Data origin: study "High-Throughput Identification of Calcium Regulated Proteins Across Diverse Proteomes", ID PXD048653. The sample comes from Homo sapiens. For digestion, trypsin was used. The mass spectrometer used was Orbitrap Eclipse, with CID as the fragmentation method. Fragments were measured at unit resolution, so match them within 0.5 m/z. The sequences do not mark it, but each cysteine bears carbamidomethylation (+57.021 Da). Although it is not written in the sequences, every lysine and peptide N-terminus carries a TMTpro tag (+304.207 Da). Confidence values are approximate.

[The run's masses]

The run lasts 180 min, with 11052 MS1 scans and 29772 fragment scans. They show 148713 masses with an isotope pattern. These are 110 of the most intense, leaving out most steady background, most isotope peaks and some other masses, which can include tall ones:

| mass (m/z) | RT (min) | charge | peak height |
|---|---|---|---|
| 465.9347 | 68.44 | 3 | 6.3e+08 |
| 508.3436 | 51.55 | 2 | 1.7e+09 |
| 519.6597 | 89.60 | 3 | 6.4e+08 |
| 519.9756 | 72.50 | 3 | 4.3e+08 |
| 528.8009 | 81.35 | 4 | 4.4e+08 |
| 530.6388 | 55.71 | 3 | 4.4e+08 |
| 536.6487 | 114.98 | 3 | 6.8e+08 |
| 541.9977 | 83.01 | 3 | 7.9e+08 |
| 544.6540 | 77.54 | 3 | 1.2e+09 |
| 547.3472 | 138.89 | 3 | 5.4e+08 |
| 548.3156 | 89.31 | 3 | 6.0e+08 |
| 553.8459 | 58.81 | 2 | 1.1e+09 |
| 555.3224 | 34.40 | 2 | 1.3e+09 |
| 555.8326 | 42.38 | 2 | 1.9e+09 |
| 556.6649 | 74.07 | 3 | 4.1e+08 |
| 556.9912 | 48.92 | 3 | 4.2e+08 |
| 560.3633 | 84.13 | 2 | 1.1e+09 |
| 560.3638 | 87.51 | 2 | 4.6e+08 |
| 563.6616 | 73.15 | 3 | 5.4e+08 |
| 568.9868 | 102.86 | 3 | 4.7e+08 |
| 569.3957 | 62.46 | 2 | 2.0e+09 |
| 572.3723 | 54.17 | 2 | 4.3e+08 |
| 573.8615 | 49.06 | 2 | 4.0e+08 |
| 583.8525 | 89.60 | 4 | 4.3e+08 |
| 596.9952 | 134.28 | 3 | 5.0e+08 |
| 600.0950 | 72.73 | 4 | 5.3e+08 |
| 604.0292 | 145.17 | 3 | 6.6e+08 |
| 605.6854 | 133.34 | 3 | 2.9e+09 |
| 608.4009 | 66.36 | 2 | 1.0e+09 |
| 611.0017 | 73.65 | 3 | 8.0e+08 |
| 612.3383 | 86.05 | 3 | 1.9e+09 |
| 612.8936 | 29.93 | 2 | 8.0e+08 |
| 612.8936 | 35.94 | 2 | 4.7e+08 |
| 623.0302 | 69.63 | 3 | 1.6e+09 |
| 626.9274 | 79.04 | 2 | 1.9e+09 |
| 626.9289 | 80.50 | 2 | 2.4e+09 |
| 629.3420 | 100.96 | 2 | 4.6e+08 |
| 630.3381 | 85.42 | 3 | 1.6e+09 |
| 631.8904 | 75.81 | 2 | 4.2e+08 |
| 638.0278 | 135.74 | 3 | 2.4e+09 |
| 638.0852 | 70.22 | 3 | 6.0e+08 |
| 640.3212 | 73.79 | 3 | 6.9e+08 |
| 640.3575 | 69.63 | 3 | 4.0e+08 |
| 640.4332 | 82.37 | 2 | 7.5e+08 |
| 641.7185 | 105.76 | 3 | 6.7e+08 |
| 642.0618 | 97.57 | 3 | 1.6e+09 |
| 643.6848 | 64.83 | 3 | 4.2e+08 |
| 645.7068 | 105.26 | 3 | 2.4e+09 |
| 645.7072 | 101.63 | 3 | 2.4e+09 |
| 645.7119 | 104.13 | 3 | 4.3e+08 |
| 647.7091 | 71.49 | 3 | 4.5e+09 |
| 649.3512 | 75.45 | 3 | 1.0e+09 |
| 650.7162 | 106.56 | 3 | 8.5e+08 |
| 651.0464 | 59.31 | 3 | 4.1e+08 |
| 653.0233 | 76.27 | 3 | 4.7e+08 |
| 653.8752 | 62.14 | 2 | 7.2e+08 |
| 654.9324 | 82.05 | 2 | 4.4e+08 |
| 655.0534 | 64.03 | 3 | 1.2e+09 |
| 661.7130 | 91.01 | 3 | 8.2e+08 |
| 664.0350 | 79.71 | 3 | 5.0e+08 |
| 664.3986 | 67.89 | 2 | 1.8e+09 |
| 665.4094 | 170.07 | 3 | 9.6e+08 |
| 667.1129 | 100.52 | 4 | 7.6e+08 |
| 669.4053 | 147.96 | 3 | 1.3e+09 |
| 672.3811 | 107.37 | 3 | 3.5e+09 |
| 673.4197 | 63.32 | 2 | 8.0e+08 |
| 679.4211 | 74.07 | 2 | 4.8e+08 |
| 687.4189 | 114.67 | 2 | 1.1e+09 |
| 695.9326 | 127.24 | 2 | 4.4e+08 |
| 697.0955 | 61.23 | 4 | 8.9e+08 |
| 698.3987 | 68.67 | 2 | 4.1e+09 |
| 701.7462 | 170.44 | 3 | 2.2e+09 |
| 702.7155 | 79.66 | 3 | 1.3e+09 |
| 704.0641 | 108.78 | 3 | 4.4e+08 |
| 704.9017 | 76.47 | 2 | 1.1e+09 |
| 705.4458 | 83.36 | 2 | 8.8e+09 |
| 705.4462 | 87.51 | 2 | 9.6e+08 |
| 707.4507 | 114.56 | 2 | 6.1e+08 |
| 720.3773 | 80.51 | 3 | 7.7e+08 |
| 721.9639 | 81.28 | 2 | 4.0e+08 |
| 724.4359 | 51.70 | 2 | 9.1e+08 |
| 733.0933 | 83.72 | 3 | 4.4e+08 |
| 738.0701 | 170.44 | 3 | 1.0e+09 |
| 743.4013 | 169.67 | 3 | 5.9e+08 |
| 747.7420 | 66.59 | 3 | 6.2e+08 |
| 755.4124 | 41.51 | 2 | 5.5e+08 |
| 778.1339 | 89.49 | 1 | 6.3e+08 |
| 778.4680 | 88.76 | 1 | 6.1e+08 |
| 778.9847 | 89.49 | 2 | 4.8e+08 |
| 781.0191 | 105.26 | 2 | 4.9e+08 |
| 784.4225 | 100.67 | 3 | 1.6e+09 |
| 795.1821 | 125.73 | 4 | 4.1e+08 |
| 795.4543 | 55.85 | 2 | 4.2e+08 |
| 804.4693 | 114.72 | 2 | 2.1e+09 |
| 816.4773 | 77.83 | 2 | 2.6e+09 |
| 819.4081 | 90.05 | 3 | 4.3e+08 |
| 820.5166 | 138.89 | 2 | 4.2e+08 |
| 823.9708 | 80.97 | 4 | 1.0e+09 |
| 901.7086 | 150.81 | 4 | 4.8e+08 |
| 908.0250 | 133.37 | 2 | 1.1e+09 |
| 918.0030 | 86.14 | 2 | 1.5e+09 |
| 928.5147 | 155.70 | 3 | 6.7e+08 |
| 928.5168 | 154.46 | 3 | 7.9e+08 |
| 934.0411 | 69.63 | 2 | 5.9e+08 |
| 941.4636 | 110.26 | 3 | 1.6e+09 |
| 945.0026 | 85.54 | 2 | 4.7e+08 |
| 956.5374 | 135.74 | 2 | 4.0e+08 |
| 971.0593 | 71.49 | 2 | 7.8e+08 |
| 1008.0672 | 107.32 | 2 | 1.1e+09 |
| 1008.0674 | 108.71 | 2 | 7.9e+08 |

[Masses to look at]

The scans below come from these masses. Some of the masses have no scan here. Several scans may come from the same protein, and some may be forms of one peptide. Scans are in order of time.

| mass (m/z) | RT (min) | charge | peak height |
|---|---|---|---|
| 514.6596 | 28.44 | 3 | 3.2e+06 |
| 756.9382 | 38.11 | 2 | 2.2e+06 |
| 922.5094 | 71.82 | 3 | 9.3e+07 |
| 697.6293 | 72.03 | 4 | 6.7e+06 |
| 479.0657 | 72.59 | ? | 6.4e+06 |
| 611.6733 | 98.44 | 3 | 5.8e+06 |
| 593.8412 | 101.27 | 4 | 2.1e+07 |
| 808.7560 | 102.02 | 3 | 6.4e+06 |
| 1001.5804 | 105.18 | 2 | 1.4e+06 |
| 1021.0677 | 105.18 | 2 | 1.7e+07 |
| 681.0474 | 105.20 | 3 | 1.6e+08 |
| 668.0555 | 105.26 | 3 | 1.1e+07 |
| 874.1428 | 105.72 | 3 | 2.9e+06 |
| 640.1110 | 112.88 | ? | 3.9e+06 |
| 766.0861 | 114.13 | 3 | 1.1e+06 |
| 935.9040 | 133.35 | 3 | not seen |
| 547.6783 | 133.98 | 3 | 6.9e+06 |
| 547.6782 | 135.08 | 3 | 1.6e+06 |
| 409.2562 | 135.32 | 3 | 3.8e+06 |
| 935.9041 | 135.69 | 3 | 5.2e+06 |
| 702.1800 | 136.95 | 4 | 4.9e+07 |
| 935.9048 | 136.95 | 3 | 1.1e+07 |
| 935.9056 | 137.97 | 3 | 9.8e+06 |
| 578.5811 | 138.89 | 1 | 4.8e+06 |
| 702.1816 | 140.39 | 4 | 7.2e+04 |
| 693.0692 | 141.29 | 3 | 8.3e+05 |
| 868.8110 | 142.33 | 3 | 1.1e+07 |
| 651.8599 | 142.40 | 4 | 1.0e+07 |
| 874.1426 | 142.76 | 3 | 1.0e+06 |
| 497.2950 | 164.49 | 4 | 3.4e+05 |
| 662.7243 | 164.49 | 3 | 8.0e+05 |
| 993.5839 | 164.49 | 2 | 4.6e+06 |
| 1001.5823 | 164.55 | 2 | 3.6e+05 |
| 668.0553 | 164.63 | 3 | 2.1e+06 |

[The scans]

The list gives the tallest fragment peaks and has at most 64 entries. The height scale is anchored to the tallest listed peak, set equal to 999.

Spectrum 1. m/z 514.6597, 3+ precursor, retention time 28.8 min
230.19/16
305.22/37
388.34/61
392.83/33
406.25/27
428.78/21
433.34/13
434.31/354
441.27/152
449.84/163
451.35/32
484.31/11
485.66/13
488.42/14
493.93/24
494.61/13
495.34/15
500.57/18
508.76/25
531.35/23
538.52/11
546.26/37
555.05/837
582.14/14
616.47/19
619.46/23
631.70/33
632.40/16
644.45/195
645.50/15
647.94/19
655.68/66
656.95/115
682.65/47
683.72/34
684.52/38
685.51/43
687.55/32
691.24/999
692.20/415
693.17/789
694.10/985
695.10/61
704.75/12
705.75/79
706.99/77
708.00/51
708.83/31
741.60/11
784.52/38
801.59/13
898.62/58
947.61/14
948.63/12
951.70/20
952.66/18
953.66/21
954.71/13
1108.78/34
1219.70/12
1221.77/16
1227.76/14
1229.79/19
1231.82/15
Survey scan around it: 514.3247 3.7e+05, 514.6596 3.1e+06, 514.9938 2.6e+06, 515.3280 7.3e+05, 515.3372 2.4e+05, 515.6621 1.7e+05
Candidate sequences:
  EPLPPPRK | 99%
Assigned peaks:
- y1, 451.35
- y5, 898.62
- y5++, 449.84
- y7, 1108.78
- y7++, 555.05
- b1, 434.31
- b2, 531.35
- b3, 644.45
- y3-NH3, 687.55
- y4-NH3, 784.52
- a1, 406.25
- y5-NH3++ or y5-H2O++, 441.27
- p-H2O+++, 508.76
- b3 isotope, 645.50

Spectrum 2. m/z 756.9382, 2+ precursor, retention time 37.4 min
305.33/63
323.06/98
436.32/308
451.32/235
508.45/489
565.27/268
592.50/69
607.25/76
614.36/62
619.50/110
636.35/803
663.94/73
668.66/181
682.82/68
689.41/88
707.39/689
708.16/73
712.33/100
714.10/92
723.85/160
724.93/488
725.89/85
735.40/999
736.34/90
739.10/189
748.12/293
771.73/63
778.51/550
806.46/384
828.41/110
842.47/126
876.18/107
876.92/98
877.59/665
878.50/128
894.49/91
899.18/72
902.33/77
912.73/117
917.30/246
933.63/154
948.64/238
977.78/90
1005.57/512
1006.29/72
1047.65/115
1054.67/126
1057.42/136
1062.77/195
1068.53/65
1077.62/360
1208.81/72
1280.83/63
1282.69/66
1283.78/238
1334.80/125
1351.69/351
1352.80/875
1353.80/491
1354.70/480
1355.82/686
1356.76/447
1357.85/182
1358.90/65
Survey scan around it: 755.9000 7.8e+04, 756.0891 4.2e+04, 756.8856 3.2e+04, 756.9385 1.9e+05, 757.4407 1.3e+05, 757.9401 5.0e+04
Candidate sequences:
  MEAVAAQGK | 99%
Assigned peaks:
- y1, 451.32
- y2, 508.45
- y4, 707.39
- y5, 778.51
- y6, 877.59
- y7, 948.64
- y8, 1077.62
- b1, 436.32
- b2, 565.27
- b4, 735.40
- b5, 806.46
- b7, 1005.57
- y3-NH3, 619.50
- y4-H2O, 689.41
- b3 or y3, 636.35
- p-H2O++, 748.12
- b4 isotope, 736.34
- y6 isotope, 878.50

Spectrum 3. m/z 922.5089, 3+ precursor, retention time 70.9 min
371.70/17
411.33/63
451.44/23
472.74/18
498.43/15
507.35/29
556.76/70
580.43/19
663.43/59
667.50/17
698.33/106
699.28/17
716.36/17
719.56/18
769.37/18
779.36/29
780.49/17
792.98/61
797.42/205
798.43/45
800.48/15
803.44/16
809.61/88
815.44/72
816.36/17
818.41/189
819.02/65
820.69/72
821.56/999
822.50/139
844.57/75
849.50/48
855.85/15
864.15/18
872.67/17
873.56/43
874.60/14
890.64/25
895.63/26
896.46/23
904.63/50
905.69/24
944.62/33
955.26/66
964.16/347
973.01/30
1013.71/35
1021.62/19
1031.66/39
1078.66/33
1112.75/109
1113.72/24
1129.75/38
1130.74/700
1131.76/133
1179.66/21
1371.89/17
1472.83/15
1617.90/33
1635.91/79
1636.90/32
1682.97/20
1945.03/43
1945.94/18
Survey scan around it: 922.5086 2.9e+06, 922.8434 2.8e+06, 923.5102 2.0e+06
Candidate sequences:
  TVGTPIASVPGSTNTGTVPGSEK | 99%
Assigned peaks:
- y1, 451.44
- y2, 580.43
- y5, 821.56
- y5++, 411.33
- y7, 1021.62
- y8, 1078.66
- y9, 1179.66
- y11++, 698.33
- y14, 1635.91
- y14++, 818.41
- b4, 663.43
- b6, 873.56
- b7, 944.62
- b8, 1031.66
- b9, 1130.74
- b12, 1371.89
- b13, 1472.83
- b15++, 844.57
- b18, 1945.03
- b18++, 973.01
- y14-H2O, 1617.90
- y14-H2O++, 809.61
- b8-H2O, 1013.71
- b9-H2O, 1112.75
- b18-H2O++, 964.16
- y5 isotope, 822.50
- b6 isotope, 874.60
- b9-H2O isotope, 1113.72
- b9 isotope, 1131.76
- y14 isotope, 1636.90
- b18 isotope, 1945.94

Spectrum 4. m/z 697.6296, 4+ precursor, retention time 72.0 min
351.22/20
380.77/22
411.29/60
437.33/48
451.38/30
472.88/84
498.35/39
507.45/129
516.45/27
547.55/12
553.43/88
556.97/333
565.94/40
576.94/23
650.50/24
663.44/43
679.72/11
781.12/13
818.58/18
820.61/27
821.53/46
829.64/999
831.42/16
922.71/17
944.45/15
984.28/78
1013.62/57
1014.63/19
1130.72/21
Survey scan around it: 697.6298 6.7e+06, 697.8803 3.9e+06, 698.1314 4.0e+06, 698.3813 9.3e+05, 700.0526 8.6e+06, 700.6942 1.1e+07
Candidate sequences: none found

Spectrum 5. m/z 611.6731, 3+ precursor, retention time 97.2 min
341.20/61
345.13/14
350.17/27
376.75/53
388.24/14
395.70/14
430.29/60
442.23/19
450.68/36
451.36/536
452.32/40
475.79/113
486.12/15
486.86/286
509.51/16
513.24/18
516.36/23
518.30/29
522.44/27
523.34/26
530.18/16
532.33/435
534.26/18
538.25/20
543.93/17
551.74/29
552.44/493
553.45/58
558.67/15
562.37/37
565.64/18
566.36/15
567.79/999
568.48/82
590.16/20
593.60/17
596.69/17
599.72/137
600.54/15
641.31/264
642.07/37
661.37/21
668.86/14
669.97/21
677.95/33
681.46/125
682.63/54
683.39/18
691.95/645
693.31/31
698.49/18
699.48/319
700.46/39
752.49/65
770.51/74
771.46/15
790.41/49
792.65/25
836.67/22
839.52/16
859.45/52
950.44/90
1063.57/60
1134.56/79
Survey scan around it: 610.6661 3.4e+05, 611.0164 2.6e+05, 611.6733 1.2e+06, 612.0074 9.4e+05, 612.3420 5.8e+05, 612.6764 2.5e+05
Candidate sequences:
  QDLECLAFTK | 99%
Assigned peaks:
- y1, 451.36
- y2, 552.44
- y3, 699.48
- y4, 770.51
- y6++, 522.44
- b3, 661.37
- b4, 790.41
- b5, 950.44
- b5++, 475.79
- b6, 1063.57
- b6++, 532.33
- b7, 1134.56
- b7++, 567.79
- b8++, 641.31
- b9++, 691.95
- y3-H2O, 681.46
- y4-H2O, 752.49
- y1 isotope, 452.32
- y2 isotope, 553.45
- y3-H2O isotope, 682.63
- y3 isotope, 700.46
- y4 isotope, 771.46

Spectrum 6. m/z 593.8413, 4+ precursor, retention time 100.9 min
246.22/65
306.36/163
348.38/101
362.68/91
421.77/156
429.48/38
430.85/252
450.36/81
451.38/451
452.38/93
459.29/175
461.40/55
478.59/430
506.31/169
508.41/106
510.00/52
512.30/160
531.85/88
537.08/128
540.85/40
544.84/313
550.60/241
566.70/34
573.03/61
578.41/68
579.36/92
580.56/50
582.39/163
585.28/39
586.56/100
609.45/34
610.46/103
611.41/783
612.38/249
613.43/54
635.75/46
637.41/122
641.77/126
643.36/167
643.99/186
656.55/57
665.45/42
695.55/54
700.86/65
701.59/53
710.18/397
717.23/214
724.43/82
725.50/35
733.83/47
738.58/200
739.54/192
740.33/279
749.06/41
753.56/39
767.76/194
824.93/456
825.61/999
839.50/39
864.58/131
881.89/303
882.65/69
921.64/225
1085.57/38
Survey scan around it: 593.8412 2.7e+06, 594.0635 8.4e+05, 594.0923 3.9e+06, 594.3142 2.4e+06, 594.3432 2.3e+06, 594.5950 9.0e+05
Candidate sequences:
  KTSFVNFTDICK | 99%
Assigned peaks:
- y1, 451.38
- y2, 611.41
- y2++, 306.36
- y3++, 362.68
- y4, 839.50
- b4++, 537.08
- b5++, 586.56
- b6++, 643.36
- b7++, 717.23
- b9++, 824.93
- b10++, 881.89
- y3 or y9++, 724.43
- b8++ or y10++, 767.76
- y1 isotope, 452.38
- y2 isotope, 612.38

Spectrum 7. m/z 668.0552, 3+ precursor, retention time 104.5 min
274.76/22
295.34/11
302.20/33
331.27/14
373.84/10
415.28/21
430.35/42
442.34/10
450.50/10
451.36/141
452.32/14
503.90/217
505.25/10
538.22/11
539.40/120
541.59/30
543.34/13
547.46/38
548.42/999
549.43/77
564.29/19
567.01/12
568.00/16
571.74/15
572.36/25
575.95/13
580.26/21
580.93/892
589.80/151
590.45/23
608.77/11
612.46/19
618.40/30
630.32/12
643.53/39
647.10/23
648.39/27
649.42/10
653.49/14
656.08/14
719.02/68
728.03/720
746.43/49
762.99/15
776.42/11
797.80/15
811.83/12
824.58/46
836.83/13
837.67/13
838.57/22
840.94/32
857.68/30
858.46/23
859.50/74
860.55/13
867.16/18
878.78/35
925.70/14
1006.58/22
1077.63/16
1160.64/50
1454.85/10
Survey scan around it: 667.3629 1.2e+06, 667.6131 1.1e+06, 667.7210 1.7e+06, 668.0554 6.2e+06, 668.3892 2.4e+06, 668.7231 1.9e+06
Candidate sequences:
  EALQLM[Oxidation]ATYLPK | 99%
Assigned peaks:
- y1, 451.36
- y2, 548.42
- y2++, 274.76
- y4, 824.58
- y7++, 572.36
- b3, 618.40
- b4, 746.43
- b5, 859.50
- b5++, 430.35
- b6, 1006.58
- b6++, 503.90
- b7, 1077.63
- b7++, 539.40
- b8++, 589.80
- b10, 1454.85
- b10++, 728.03
- y3-H2O, 643.53
- b8-H2O, 1160.64
- b8-H2O++, 580.93
- b10-H2O++, 719.02
- a3, 590.45
- y1 isotope, 452.32
- y2 isotope, 549.43
- b5 isotope, 860.55

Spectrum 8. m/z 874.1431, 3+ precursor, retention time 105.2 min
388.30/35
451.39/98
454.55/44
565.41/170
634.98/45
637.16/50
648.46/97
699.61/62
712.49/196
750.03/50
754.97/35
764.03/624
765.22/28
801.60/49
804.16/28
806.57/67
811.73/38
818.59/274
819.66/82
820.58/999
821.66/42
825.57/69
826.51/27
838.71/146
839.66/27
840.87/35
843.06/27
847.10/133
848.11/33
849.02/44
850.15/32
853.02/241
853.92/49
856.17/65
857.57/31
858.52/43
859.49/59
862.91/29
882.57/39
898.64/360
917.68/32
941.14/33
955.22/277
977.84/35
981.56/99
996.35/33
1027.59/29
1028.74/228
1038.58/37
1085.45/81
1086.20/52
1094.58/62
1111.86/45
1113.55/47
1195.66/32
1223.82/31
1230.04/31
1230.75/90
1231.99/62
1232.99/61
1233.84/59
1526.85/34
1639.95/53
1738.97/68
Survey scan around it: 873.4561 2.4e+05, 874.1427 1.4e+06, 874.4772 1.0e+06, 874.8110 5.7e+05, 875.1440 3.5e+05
Candidate sequences:
  FRSETITEEELVGLM[Oxidation]NK | 99%
Assigned peaks:
- y1, 451.39
- y2, 565.41
- y3, 712.49
- y4, 825.57
- y5, 882.57
- y6, 981.56
- y7, 1094.58
- y8, 1223.82
- b6, 1038.58
- b8++, 634.98
- b9++, 699.61
- b10, 1526.85
- b10++, 764.03
- b11, 1639.95
- b11++, 820.58
- b12, 1738.97
- b13++, 898.64
- b14++, 955.22
- b15++, 1028.74
- b4-H2O, 806.57
- b10-H2O++, 754.97
- y16++ or b16++, 1085.45
- y4 isotope, 826.51

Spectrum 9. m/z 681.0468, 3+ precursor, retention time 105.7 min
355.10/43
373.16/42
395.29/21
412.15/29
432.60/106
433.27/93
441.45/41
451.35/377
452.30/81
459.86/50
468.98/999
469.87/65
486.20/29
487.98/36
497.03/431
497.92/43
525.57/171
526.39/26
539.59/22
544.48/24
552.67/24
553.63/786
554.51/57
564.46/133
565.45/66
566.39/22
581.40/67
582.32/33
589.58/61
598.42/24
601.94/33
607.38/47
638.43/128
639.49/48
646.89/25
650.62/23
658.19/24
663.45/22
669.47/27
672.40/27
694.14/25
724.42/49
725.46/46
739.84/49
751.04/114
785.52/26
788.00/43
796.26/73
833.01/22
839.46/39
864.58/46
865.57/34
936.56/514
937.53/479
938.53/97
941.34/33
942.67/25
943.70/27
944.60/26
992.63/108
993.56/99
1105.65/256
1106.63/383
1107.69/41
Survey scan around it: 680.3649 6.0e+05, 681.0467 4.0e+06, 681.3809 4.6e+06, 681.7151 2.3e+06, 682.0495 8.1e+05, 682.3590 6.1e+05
Candidate sequences:
  GSMRAGQGGHAYLK | 90%
Assigned peaks:
- y1, 451.35
- y2, 564.46
- y6, 992.63
- y8++, 589.58
- b6, 864.58
- b9, 1106.63
- b9++, 553.63
- b7++ or y6++, 497.03
- y7++ or b8++, 525.57
- y1 isotope, 452.30
- y2 isotope, 565.45
- b9 isotope, 1107.69

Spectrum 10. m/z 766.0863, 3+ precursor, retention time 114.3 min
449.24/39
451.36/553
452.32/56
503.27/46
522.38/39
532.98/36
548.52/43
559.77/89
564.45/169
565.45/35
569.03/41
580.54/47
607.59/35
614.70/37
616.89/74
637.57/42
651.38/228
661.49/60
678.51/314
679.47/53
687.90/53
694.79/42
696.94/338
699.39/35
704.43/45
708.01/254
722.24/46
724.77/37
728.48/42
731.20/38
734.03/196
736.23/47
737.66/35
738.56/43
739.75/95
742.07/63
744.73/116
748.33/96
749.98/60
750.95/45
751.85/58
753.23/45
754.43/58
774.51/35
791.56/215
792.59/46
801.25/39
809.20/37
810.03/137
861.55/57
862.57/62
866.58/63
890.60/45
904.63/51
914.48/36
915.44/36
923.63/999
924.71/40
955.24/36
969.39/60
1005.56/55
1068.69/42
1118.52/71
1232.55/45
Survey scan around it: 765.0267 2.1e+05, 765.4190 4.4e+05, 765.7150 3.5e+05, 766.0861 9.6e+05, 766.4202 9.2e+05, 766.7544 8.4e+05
Candidate sequences:
  GSPSQEDLNCIINLK | 99%
Assigned peaks:
- y1, 451.36
- y2, 564.45
- y3, 678.51
- y4, 791.56
- y5, 904.63
- b2, 449.24
- b6, 890.60
- b7, 1005.56
- b7++, 503.27
- b8, 1118.52
- b8++, 559.77
- b9, 1232.55
- b10++, 696.94
- b12++, 810.03
- b14++, 923.63
- y3-NH3, 661.49
- y4-NH3, 774.51
- b11-H2O++, 744.73
- y1 isotope, 452.32
- y2 isotope, 565.45
- y3 isotope, 679.47
- y4 isotope, 792.59

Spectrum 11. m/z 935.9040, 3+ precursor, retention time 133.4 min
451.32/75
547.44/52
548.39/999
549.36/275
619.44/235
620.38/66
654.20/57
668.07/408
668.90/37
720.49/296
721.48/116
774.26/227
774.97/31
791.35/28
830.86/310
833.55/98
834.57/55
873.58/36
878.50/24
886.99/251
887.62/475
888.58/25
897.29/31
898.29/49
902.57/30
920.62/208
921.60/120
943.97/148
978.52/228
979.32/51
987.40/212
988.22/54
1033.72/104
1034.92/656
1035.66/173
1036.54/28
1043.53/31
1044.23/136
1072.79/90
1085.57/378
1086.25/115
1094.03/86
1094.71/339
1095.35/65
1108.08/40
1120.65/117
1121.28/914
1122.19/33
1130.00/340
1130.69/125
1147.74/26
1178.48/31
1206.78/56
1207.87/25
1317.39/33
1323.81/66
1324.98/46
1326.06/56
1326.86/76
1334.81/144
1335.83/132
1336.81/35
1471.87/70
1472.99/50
Candidate sequences:
  KGNAGGIQPDLLISLTAPK | 99%
Assigned peaks:
- y1, 451.32
- y2, 548.39
- y3, 619.44
- y4, 720.49
- y5, 833.55
- y6, 920.62
- y7, 1033.72
- y11, 1471.87
- b6++, 547.44
- b7, 1206.78
- b8, 1334.81
- b8++, 668.07
- b10++, 774.26
- b11++, 830.86
- b12++, 886.99
- b13++, 943.97
- b14++, 987.40
- b16++, 1094.03
- b17++, 1130.00
- y6-H2O, 902.57
- b17-H2O++, 1120.65
- b14-H2O++ or b14-NH3++, 978.52
- y18++ or b15-H2O++, 1034.92
- y2 isotope, 549.36
- y3 isotope, 620.38
- y4 isotope, 721.48
- y5 isotope, 834.57
- y6 isotope, 921.60
- b7 isotope, 1207.87
- b8 isotope, 1335.83
- y11 isotope, 1472.99

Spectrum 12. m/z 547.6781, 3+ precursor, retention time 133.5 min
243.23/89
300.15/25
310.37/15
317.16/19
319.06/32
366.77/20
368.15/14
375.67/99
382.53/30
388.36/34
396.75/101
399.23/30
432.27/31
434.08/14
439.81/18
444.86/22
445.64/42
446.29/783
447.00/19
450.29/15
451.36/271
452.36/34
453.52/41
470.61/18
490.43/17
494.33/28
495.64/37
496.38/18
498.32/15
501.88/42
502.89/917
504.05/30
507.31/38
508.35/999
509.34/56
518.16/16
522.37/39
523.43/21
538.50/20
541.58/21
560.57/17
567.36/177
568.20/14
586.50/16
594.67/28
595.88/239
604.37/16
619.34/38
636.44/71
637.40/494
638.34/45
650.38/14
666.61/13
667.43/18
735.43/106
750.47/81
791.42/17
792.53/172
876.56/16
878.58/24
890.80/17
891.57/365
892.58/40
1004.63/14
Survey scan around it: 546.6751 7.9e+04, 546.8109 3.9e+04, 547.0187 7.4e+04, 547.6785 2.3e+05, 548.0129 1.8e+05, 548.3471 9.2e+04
Candidate sequences:
  FLAVGVLEGK | 99%
Assigned peaks:
- y1, 451.36
- y2, 508.35
- y3, 637.40
- y4, 750.47
- y4++, 375.67
- b3, 636.44
- b4, 735.43
- b5, 792.53
- b5++, 396.75
- b6, 891.57
- b6++, 446.29
- b7, 1004.63
- b7++, 502.89
- b8++, 567.36
- y3-H2O, 619.34
- y6-H2O++, 444.86
- y2 isotope, 509.34
- y3 isotope, 638.34
- b6 isotope, 892.58

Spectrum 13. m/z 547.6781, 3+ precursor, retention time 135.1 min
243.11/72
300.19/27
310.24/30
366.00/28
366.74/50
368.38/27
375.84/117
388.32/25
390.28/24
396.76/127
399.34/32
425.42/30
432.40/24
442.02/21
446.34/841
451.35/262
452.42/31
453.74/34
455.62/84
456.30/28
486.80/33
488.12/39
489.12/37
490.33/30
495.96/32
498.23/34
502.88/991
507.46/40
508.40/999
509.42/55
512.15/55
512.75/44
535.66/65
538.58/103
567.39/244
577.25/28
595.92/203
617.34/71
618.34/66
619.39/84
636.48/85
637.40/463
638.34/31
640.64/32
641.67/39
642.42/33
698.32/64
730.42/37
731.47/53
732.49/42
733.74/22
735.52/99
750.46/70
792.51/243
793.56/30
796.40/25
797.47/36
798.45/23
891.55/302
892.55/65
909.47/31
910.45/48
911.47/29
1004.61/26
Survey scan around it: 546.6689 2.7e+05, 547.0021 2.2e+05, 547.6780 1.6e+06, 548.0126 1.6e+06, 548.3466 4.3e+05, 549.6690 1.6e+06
Same precursor as scan 12, but 2 min later. The peaks in common include that scan's b7, b7++, b8++, y1, y2, y3, y4 and y4++.
Candidate sequences:
  FLAVGVLEGK | 99%
Assigned peaks:
- y1, 451.35
- y2, 508.40
- y3, 637.40
- y4, 750.46
- y4++, 375.84
- y5++, 425.42
- y8++, 538.58
- b3, 636.48
- b4, 735.52
- b5, 792.51
- b5++, 396.76
- b6, 891.55
- b6++, 446.34
- b7, 1004.61
- b7++, 502.88
- b8++, 567.39
- y3-H2O, 619.39
- y2 isotope, 509.42
- y3 isotope, 638.34
- b5 isotope, 793.56
- b6 isotope, 892.55

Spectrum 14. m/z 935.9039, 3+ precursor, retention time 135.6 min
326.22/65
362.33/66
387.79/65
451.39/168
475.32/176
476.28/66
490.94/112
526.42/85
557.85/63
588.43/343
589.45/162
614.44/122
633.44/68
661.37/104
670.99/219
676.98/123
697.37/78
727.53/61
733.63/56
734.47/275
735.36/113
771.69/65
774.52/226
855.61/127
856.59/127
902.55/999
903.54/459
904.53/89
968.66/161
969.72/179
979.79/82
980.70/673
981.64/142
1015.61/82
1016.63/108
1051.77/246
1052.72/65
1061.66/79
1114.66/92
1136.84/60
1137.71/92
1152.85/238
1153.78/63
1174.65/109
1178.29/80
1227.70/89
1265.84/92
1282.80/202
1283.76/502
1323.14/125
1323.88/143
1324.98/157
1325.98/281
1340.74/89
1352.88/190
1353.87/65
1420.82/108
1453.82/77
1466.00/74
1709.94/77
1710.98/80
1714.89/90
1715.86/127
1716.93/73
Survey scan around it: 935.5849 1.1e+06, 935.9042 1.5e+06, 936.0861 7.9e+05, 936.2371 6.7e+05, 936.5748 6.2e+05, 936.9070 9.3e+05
Candidate sequences:
  GNAGGIQPDLLISLTAPKK | 99%
Assigned peaks:
- y1, 451.39
- y3, 980.70
- y3++, 490.94
- y4, 1051.77
- y4++, 526.42
- y5, 1152.85
- y6, 1265.84
- y7, 1352.88
- y7++, 676.98
- y8, 1466.00
- y8++, 733.63
- y13++, 1016.63
- b1, 362.33
- b5, 661.37
- b6, 774.52
- b6++, 387.79
- b7, 902.55
- b9, 1114.66
- b9++, 557.85
- b10, 1227.70
- b10++, 614.44
- b11, 1340.74
- b11++, 670.99
- b12, 1453.82
- b12++, 727.53
- b18++, 1178.29
- b7 isotope, 903.54
- y4 isotope, 1052.72
- y5 isotope, 1153.78
- y7 isotope, 1353.87

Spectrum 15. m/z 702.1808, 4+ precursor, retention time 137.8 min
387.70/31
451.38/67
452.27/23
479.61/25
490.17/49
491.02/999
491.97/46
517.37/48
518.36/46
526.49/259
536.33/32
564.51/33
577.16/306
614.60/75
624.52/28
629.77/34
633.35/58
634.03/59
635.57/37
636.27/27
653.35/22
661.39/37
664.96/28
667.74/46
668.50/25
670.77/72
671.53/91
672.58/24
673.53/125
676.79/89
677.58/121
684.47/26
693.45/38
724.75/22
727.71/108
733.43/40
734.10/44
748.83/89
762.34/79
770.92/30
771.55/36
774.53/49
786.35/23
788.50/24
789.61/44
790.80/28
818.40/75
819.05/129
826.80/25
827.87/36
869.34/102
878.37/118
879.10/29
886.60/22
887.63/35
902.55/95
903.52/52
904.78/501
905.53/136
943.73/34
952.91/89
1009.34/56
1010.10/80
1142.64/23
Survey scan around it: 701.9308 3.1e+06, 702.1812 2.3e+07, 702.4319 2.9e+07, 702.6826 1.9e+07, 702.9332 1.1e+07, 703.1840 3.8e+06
Same neutral mass as scan 14, in a different charge state, but 2 min later. Recurring here: scan 14's b5, b6, b7, b12++, y1, y3++ and y4++.
Candidate sequences:
  GNAGGIQPDLLISLTAPKK | 99%
Assigned peaks:
- y1, 451.38
- y3++, 491.02
- y4++, 526.49
- y5++, 577.16
- y12++, 952.91
- b5, 661.39
- b6, 774.53
- b7, 902.55
- b12++, 727.71
- b15++, 878.37
- y1 isotope, 452.27
- b7 isotope, 903.52

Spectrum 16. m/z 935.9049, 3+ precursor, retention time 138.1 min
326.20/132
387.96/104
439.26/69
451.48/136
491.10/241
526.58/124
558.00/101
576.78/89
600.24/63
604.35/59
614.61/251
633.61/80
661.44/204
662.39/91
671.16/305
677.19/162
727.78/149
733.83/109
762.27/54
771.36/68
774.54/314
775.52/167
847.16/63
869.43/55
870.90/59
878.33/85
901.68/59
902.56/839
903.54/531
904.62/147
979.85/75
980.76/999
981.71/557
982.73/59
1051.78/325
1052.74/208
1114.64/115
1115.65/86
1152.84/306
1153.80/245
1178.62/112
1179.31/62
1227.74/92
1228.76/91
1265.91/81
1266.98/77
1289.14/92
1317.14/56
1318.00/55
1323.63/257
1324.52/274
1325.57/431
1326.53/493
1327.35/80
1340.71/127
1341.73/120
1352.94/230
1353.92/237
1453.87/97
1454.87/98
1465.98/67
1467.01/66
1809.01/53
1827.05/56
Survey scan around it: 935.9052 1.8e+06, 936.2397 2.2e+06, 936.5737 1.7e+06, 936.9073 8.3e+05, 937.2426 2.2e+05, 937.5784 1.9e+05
Same neutral mass as scan 15, at another charge and at about the same time. Recurring here: scan 15's b5, b6, b7, b12++, b15++, y1, y3++ and y4++.
Candidate sequences:
  GNAGGIQPDLLISLTAPKK | 99%
Assigned peaks:
- y1, 451.48
- y3, 980.76
- y3++, 491.10
- y4, 1051.78
- y4++, 526.58
- y5, 1152.84
- y6, 1265.91
- y6++, 633.61
- y7, 1352.94
- y7++, 677.19
- y8, 1465.98
- y8++, 733.83
- b4, 604.35
- b5, 661.44
- b6, 774.54
- b6++, 387.96
- b7, 902.56
- b9, 1114.64
- b9++, 558.00
- b10, 1227.74
- b10++, 614.61
- b11, 1340.71
- b11++, 671.16
- b12, 1453.87
- b12++, 727.78
- b15++, 878.33
- b18++, 1178.62
- b13-H2O++, 762.27
- b16-NH3, 1809.01
- b5 isotope, 662.39
- b6 isotope, 775.52
- b7 isotope, 903.54
- y3 isotope, 981.71
- y4 isotope, 1052.74
- b9 isotope, 1115.65
- y5 isotope, 1153.80
- y6 isotope, 1266.98
- b11 isotope, 1341.73
- y7 isotope, 1353.92
- b12 isotope, 1454.87
- y8 isotope, 1467.01

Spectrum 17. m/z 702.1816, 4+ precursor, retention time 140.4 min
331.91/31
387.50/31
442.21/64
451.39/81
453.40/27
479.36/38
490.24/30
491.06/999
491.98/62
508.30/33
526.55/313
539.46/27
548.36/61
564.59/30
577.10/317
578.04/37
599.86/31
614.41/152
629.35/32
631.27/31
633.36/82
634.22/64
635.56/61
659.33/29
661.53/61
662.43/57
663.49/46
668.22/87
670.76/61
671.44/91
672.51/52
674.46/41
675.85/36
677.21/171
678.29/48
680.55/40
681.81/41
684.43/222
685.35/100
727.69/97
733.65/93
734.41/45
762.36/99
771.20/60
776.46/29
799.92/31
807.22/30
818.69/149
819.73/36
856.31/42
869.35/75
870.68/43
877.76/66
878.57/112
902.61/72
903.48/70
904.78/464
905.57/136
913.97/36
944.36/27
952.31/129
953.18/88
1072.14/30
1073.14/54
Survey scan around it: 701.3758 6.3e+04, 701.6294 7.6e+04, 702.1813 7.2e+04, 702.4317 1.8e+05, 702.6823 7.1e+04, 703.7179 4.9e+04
Same precursor as scan 15, but 3 min later. The peaks in common include scan 15's b7, b12++, y1, y3++, y4++ and y5++.
Candidate sequences:
  GNAGGIQPDLLISLTAPKK | 99%
Assigned peaks:
- y1, 451.39
- y3++, 491.06
- y4++, 526.55
- y5++, 577.10
- y7++, 677.21
- y8++, 733.65
- y14++, 1073.14
- b7, 902.61
- b10++, 614.41
- b12++, 727.69
- b14-H2O++, 818.69
- a5 or y6++, 633.36

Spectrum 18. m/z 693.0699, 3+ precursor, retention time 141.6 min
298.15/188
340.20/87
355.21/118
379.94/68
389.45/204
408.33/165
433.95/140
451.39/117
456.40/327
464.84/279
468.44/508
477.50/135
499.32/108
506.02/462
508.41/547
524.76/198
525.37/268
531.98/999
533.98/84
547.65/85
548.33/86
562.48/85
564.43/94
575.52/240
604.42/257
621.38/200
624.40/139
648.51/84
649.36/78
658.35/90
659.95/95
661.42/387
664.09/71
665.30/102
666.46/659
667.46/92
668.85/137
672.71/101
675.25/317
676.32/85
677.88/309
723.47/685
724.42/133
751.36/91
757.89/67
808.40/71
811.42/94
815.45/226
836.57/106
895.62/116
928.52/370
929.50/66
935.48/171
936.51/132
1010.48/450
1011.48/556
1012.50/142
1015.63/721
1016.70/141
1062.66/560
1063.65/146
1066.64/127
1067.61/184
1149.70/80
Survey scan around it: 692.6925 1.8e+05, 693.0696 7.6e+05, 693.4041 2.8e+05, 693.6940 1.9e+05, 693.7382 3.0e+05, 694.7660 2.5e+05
Candidate sequences:
  N[Deamidated]ALGPGLSPELGPLPALR | 95%
Assigned peaks:
- y4, 456.40
- y6, 666.46
- y7, 723.47
- y8, 836.57
- y10, 1062.66
- y10++, 531.98
- y11, 1149.70
- y11++, 575.52
- b3, 604.42
- b4, 661.42
- b5++, 379.94
- b6, 815.45
- b7, 928.52
- b8, 1015.63
- b10++, 621.38
- b11++, 677.88
- b14++, 811.42
- b16++, 895.62
- b11-H2O++, 668.85
- y6 isotope, 667.46
- y7 isotope, 724.42
- b7 isotope, 929.50
- b8 isotope, 1016.70
- y10 isotope, 1063.65

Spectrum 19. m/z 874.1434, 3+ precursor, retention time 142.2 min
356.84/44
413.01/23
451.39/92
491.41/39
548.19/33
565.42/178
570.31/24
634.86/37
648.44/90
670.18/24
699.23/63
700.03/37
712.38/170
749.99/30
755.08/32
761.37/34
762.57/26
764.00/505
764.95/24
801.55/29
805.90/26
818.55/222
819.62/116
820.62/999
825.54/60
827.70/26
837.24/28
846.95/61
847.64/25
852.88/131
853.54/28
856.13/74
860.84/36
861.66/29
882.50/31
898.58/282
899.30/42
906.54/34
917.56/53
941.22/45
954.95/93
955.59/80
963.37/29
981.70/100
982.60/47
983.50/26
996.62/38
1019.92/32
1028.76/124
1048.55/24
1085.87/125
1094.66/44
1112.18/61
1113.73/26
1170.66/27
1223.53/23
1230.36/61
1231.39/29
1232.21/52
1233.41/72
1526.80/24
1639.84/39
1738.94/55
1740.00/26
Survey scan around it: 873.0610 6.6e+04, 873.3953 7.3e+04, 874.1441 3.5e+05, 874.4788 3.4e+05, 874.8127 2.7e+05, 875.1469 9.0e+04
Same precursor as scan 8, but 37 min later. Recurring here: that scan's b15++, y1, y2, y3, y4, y5, y6 and y7.
Candidate sequences:
  FRSETITEEELVGLM[Oxidation]NK | 99%
Assigned peaks:
- y1, 451.39
- y2, 565.42
- y3, 712.38
- y3++, 356.84
- y4, 825.54
- y5, 882.50
- y6, 981.70
- y6++, 491.41
- y7, 1094.66
- b8++, 634.86
- b10, 1526.80
- b10++, 764.00
- b11, 1639.84
- b11++, 820.62
- b12, 1738.94
- b13++, 898.58
- b15++, 1028.76
- b16++, 1085.87
- y6 isotope, 982.60
- b12 isotope, 1740.00

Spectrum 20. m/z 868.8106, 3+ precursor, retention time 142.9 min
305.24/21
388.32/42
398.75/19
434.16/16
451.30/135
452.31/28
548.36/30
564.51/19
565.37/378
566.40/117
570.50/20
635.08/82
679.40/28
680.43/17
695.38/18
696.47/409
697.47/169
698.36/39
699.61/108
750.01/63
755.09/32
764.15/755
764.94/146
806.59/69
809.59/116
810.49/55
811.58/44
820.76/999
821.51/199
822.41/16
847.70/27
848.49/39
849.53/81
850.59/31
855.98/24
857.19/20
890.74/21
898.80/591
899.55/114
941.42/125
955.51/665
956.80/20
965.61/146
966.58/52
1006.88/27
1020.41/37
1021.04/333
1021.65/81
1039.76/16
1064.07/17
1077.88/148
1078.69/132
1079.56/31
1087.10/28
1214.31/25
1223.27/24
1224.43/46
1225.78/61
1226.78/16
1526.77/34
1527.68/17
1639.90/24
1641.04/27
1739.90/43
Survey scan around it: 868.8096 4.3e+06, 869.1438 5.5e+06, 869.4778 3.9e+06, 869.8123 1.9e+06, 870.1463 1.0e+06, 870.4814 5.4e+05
Relative to scan 8, the neutral mass is about 16.00 Da lighter. Shared peaks include scan 8's b9++, b10, b10++, b11, b11++, b13++, y1 and y2. Moved by the same mass: scan 8's y3 to 696.47, y4 to 809.59, y6 to 965.61, y7 to 1078.69.
Candidate sequences:
  FRSETITEEELVGLMNK | 99%
Assigned peaks:
- y1, 451.30
- y2, 565.37
- y3, 696.47
- y4, 809.59
- y6, 965.61
- y7, 1078.69
- b3, 695.38
- b7++, 570.50
- b8++, 635.08
- b9++, 699.61
- b10, 1526.77
- b10++, 764.15
- b11, 1639.90
- b11++, 820.76
- b13++, 898.80
- b16++, 1077.88
- y2-NH3, 548.36
- y3-NH3, 679.40
- y5-H2O, 848.49
- y5-NH3, 849.53
- b4-H2O, 806.59
- b6-NH3, 1021.65
- b10-H2O++, 755.09
- y14++ or b14++, 955.51
- y2 isotope, 566.40
- y3 isotope, 697.47
- y4 isotope, 810.49
- y5-NH3 isotope, 850.59
- y6 isotope, 966.58
- y7 isotope, 1079.56
- b10 isotope, 1527.68
- b11 isotope, 1641.04

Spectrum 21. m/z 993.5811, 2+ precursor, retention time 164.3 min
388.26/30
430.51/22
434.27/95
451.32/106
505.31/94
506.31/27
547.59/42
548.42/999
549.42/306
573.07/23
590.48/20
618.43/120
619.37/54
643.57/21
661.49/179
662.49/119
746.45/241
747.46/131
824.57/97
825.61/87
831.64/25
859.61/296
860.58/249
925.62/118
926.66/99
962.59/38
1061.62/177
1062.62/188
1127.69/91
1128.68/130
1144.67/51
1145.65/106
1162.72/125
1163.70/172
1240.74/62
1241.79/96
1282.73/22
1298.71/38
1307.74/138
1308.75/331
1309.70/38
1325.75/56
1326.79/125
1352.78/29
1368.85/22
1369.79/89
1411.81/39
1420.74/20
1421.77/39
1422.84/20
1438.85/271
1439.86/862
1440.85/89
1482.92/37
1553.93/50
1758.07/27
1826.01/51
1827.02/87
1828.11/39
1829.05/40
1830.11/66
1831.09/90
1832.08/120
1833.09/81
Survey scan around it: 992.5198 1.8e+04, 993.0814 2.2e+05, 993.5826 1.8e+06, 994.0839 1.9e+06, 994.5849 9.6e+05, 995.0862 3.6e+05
Against scan 7, this peptide measures about 16.00 Da lighter. Recurring here: that scan's b3, b4, b5, y1, y2 and y4. Moved by the same mass: that scan's b7 to 1061.62, b10 to 1438.85.
Candidate sequences:
  EALQLMATYLPK | 99%
Assigned peaks:
- y1, 451.32
- y2, 548.42
- y3, 661.49
- y4, 824.57
- y5, 925.62
- y7, 1127.69
- y8, 1240.74
- y9, 1368.85
- b1, 434.27
- b2, 505.31
- b3, 618.43
- b4, 746.45
- b5, 859.61
- b7, 1061.62
- b8, 1162.72
- b9, 1325.75
- b10, 1438.85
- y3-H2O, 643.57
- b8-H2O, 1144.67
- b8-NH3, 1145.65
- b9-H2O, 1307.74
- b9-NH3, 1308.75
- b10-H2O, 1420.74
- b10-NH3, 1421.77
- a3, 590.48
- a5, 831.64
- a6, 962.59
- b2 isotope, 506.31
- y2 isotope, 549.42
- b3 isotope, 619.37
- b4 isotope, 747.46
- b9-NH3 isotope, 1309.70
- b10-NH3 isotope, 1422.84

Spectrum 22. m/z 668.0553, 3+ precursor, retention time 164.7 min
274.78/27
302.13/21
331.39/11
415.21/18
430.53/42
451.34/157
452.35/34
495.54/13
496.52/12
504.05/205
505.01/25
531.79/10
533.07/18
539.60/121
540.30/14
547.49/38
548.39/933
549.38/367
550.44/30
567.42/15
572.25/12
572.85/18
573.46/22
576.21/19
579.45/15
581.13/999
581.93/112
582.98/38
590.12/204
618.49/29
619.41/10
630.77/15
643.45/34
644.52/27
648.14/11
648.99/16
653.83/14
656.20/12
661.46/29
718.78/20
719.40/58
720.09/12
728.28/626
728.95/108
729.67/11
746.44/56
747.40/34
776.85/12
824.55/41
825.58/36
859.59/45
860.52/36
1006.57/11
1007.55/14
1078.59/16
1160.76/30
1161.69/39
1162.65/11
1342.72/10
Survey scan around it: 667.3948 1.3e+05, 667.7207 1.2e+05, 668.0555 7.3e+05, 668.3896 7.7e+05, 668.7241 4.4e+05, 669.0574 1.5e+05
Same precursor as scan 7, but 60 min later. Shared peaks include that scan's b6++, b7++, b8++, b10++, y1, y2, y2++ and y4.
Candidate sequences:
  EALQLM[Oxidation]ATYLPK | 99%
Assigned peaks:
- y1, 451.34
- y2, 548.39
- y2++, 274.78
- y3, 661.46
- y4, 824.55
- b3, 618.49
- b4, 746.44
- b5, 859.59
- b6, 1006.57
- b6++, 504.05
- b7++, 539.60
- b8++, 590.12
- b10++, 728.28
- y3-H2O, 643.45
- b8-NH3, 1161.69
- b8-H2O++, 581.13
- y1 isotope, 452.35
- y2 isotope, 549.38
- b3 isotope, 619.41
- b4 isotope, 747.40
- b8-NH3 isotope, 1162.65

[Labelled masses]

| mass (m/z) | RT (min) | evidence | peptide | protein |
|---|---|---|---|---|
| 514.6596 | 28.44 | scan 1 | EPLPPPRK | ISY1 |
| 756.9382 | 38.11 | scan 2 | MEAVAAQGK | PGAM1 (or a close relative) |
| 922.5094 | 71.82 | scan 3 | TVGTPIASVPGSTNTGTVPGSEK | PSMD1 |
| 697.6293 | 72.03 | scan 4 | unlabelled | - |
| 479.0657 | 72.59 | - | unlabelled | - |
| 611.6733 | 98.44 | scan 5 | QDLECLAFTK | HAUS6 |
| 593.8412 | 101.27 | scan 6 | KTSFVNFTDICK | EIF2S2 |
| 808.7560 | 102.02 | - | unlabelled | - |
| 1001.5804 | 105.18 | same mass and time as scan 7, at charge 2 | EALQLM[Oxidation]ATYLPK | PSMD1 |
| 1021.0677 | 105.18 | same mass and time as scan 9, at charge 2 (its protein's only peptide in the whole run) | GSMRAGQGGHAYLK | NIPA2 (rests on one peptide) |
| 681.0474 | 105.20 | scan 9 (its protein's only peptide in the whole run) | GSMRAGQGGHAYLK | NIPA2 (rests on one peptide) |
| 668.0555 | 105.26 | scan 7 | EALQLM[Oxidation]ATYLPK | PSMD1 |
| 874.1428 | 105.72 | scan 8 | FRSETITEEELVGLM[Oxidation]NK | CBR1 |
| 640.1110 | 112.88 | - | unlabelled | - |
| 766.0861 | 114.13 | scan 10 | GSPSQEDLNCIINLK | MAPK1 |
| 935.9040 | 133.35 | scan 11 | KGNAGGIQPDLLISLTAPK | NAXE |
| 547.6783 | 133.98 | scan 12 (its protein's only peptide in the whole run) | FLAVGVLEGK | USP25 (rests on one peptide) |
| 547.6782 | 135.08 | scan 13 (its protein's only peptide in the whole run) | FLAVGVLEGK | USP25 (rests on one peptide) |
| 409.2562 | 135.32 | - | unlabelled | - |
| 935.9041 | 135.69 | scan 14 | GNAGGIQPDLLISLTAPKK | NAXE |
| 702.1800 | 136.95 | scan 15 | GNAGGIQPDLLISLTAPKK | NAXE |
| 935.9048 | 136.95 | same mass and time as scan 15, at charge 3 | GNAGGIQPDLLISLTAPKK | NAXE |
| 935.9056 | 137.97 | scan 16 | GNAGGIQPDLLISLTAPKK | NAXE |
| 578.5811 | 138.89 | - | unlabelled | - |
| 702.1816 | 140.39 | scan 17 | GNAGGIQPDLLISLTAPKK | NAXE |
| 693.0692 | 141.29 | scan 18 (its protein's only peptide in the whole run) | N[Deamidated]ALGPGLSPELGPLPALR | LRRC47 (rests on one peptide) |
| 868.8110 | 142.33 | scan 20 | FRSETITEEELVGLMNK | CBR1 |
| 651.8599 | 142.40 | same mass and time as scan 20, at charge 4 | FRSETITEEELVGLMNK | CBR1 |
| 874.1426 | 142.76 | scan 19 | FRSETITEEELVGLM[Oxidation]NK | CBR1 |
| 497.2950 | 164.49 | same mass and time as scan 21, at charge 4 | EALQLMATYLPK | PSMD1 |
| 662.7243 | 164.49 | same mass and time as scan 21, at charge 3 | EALQLMATYLPK | PSMD1 |
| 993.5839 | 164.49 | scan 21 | EALQLMATYLPK | PSMD1 |
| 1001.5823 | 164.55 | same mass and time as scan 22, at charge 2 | EALQLM[Oxidation]ATYLPK | PSMD1 |
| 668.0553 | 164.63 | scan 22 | EALQLM[Oxidation]ATYLPK | PSMD1 |

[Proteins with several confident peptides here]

- Scans 3, 7, 21 and 22: 2 peptides of 26S proteasome non-ATPase regulatory subunit 1 (PSMD1, Q99460). These scans cover residues 270-292 and 418-429 of its 953 residues.
- Scans 11, 14, 15, 16 and 17: 2 peptides of NAD(P)H-hydrate epimerase (NAXE, Q8NCW5). These scans cover residues 227-246 of its 288 residues.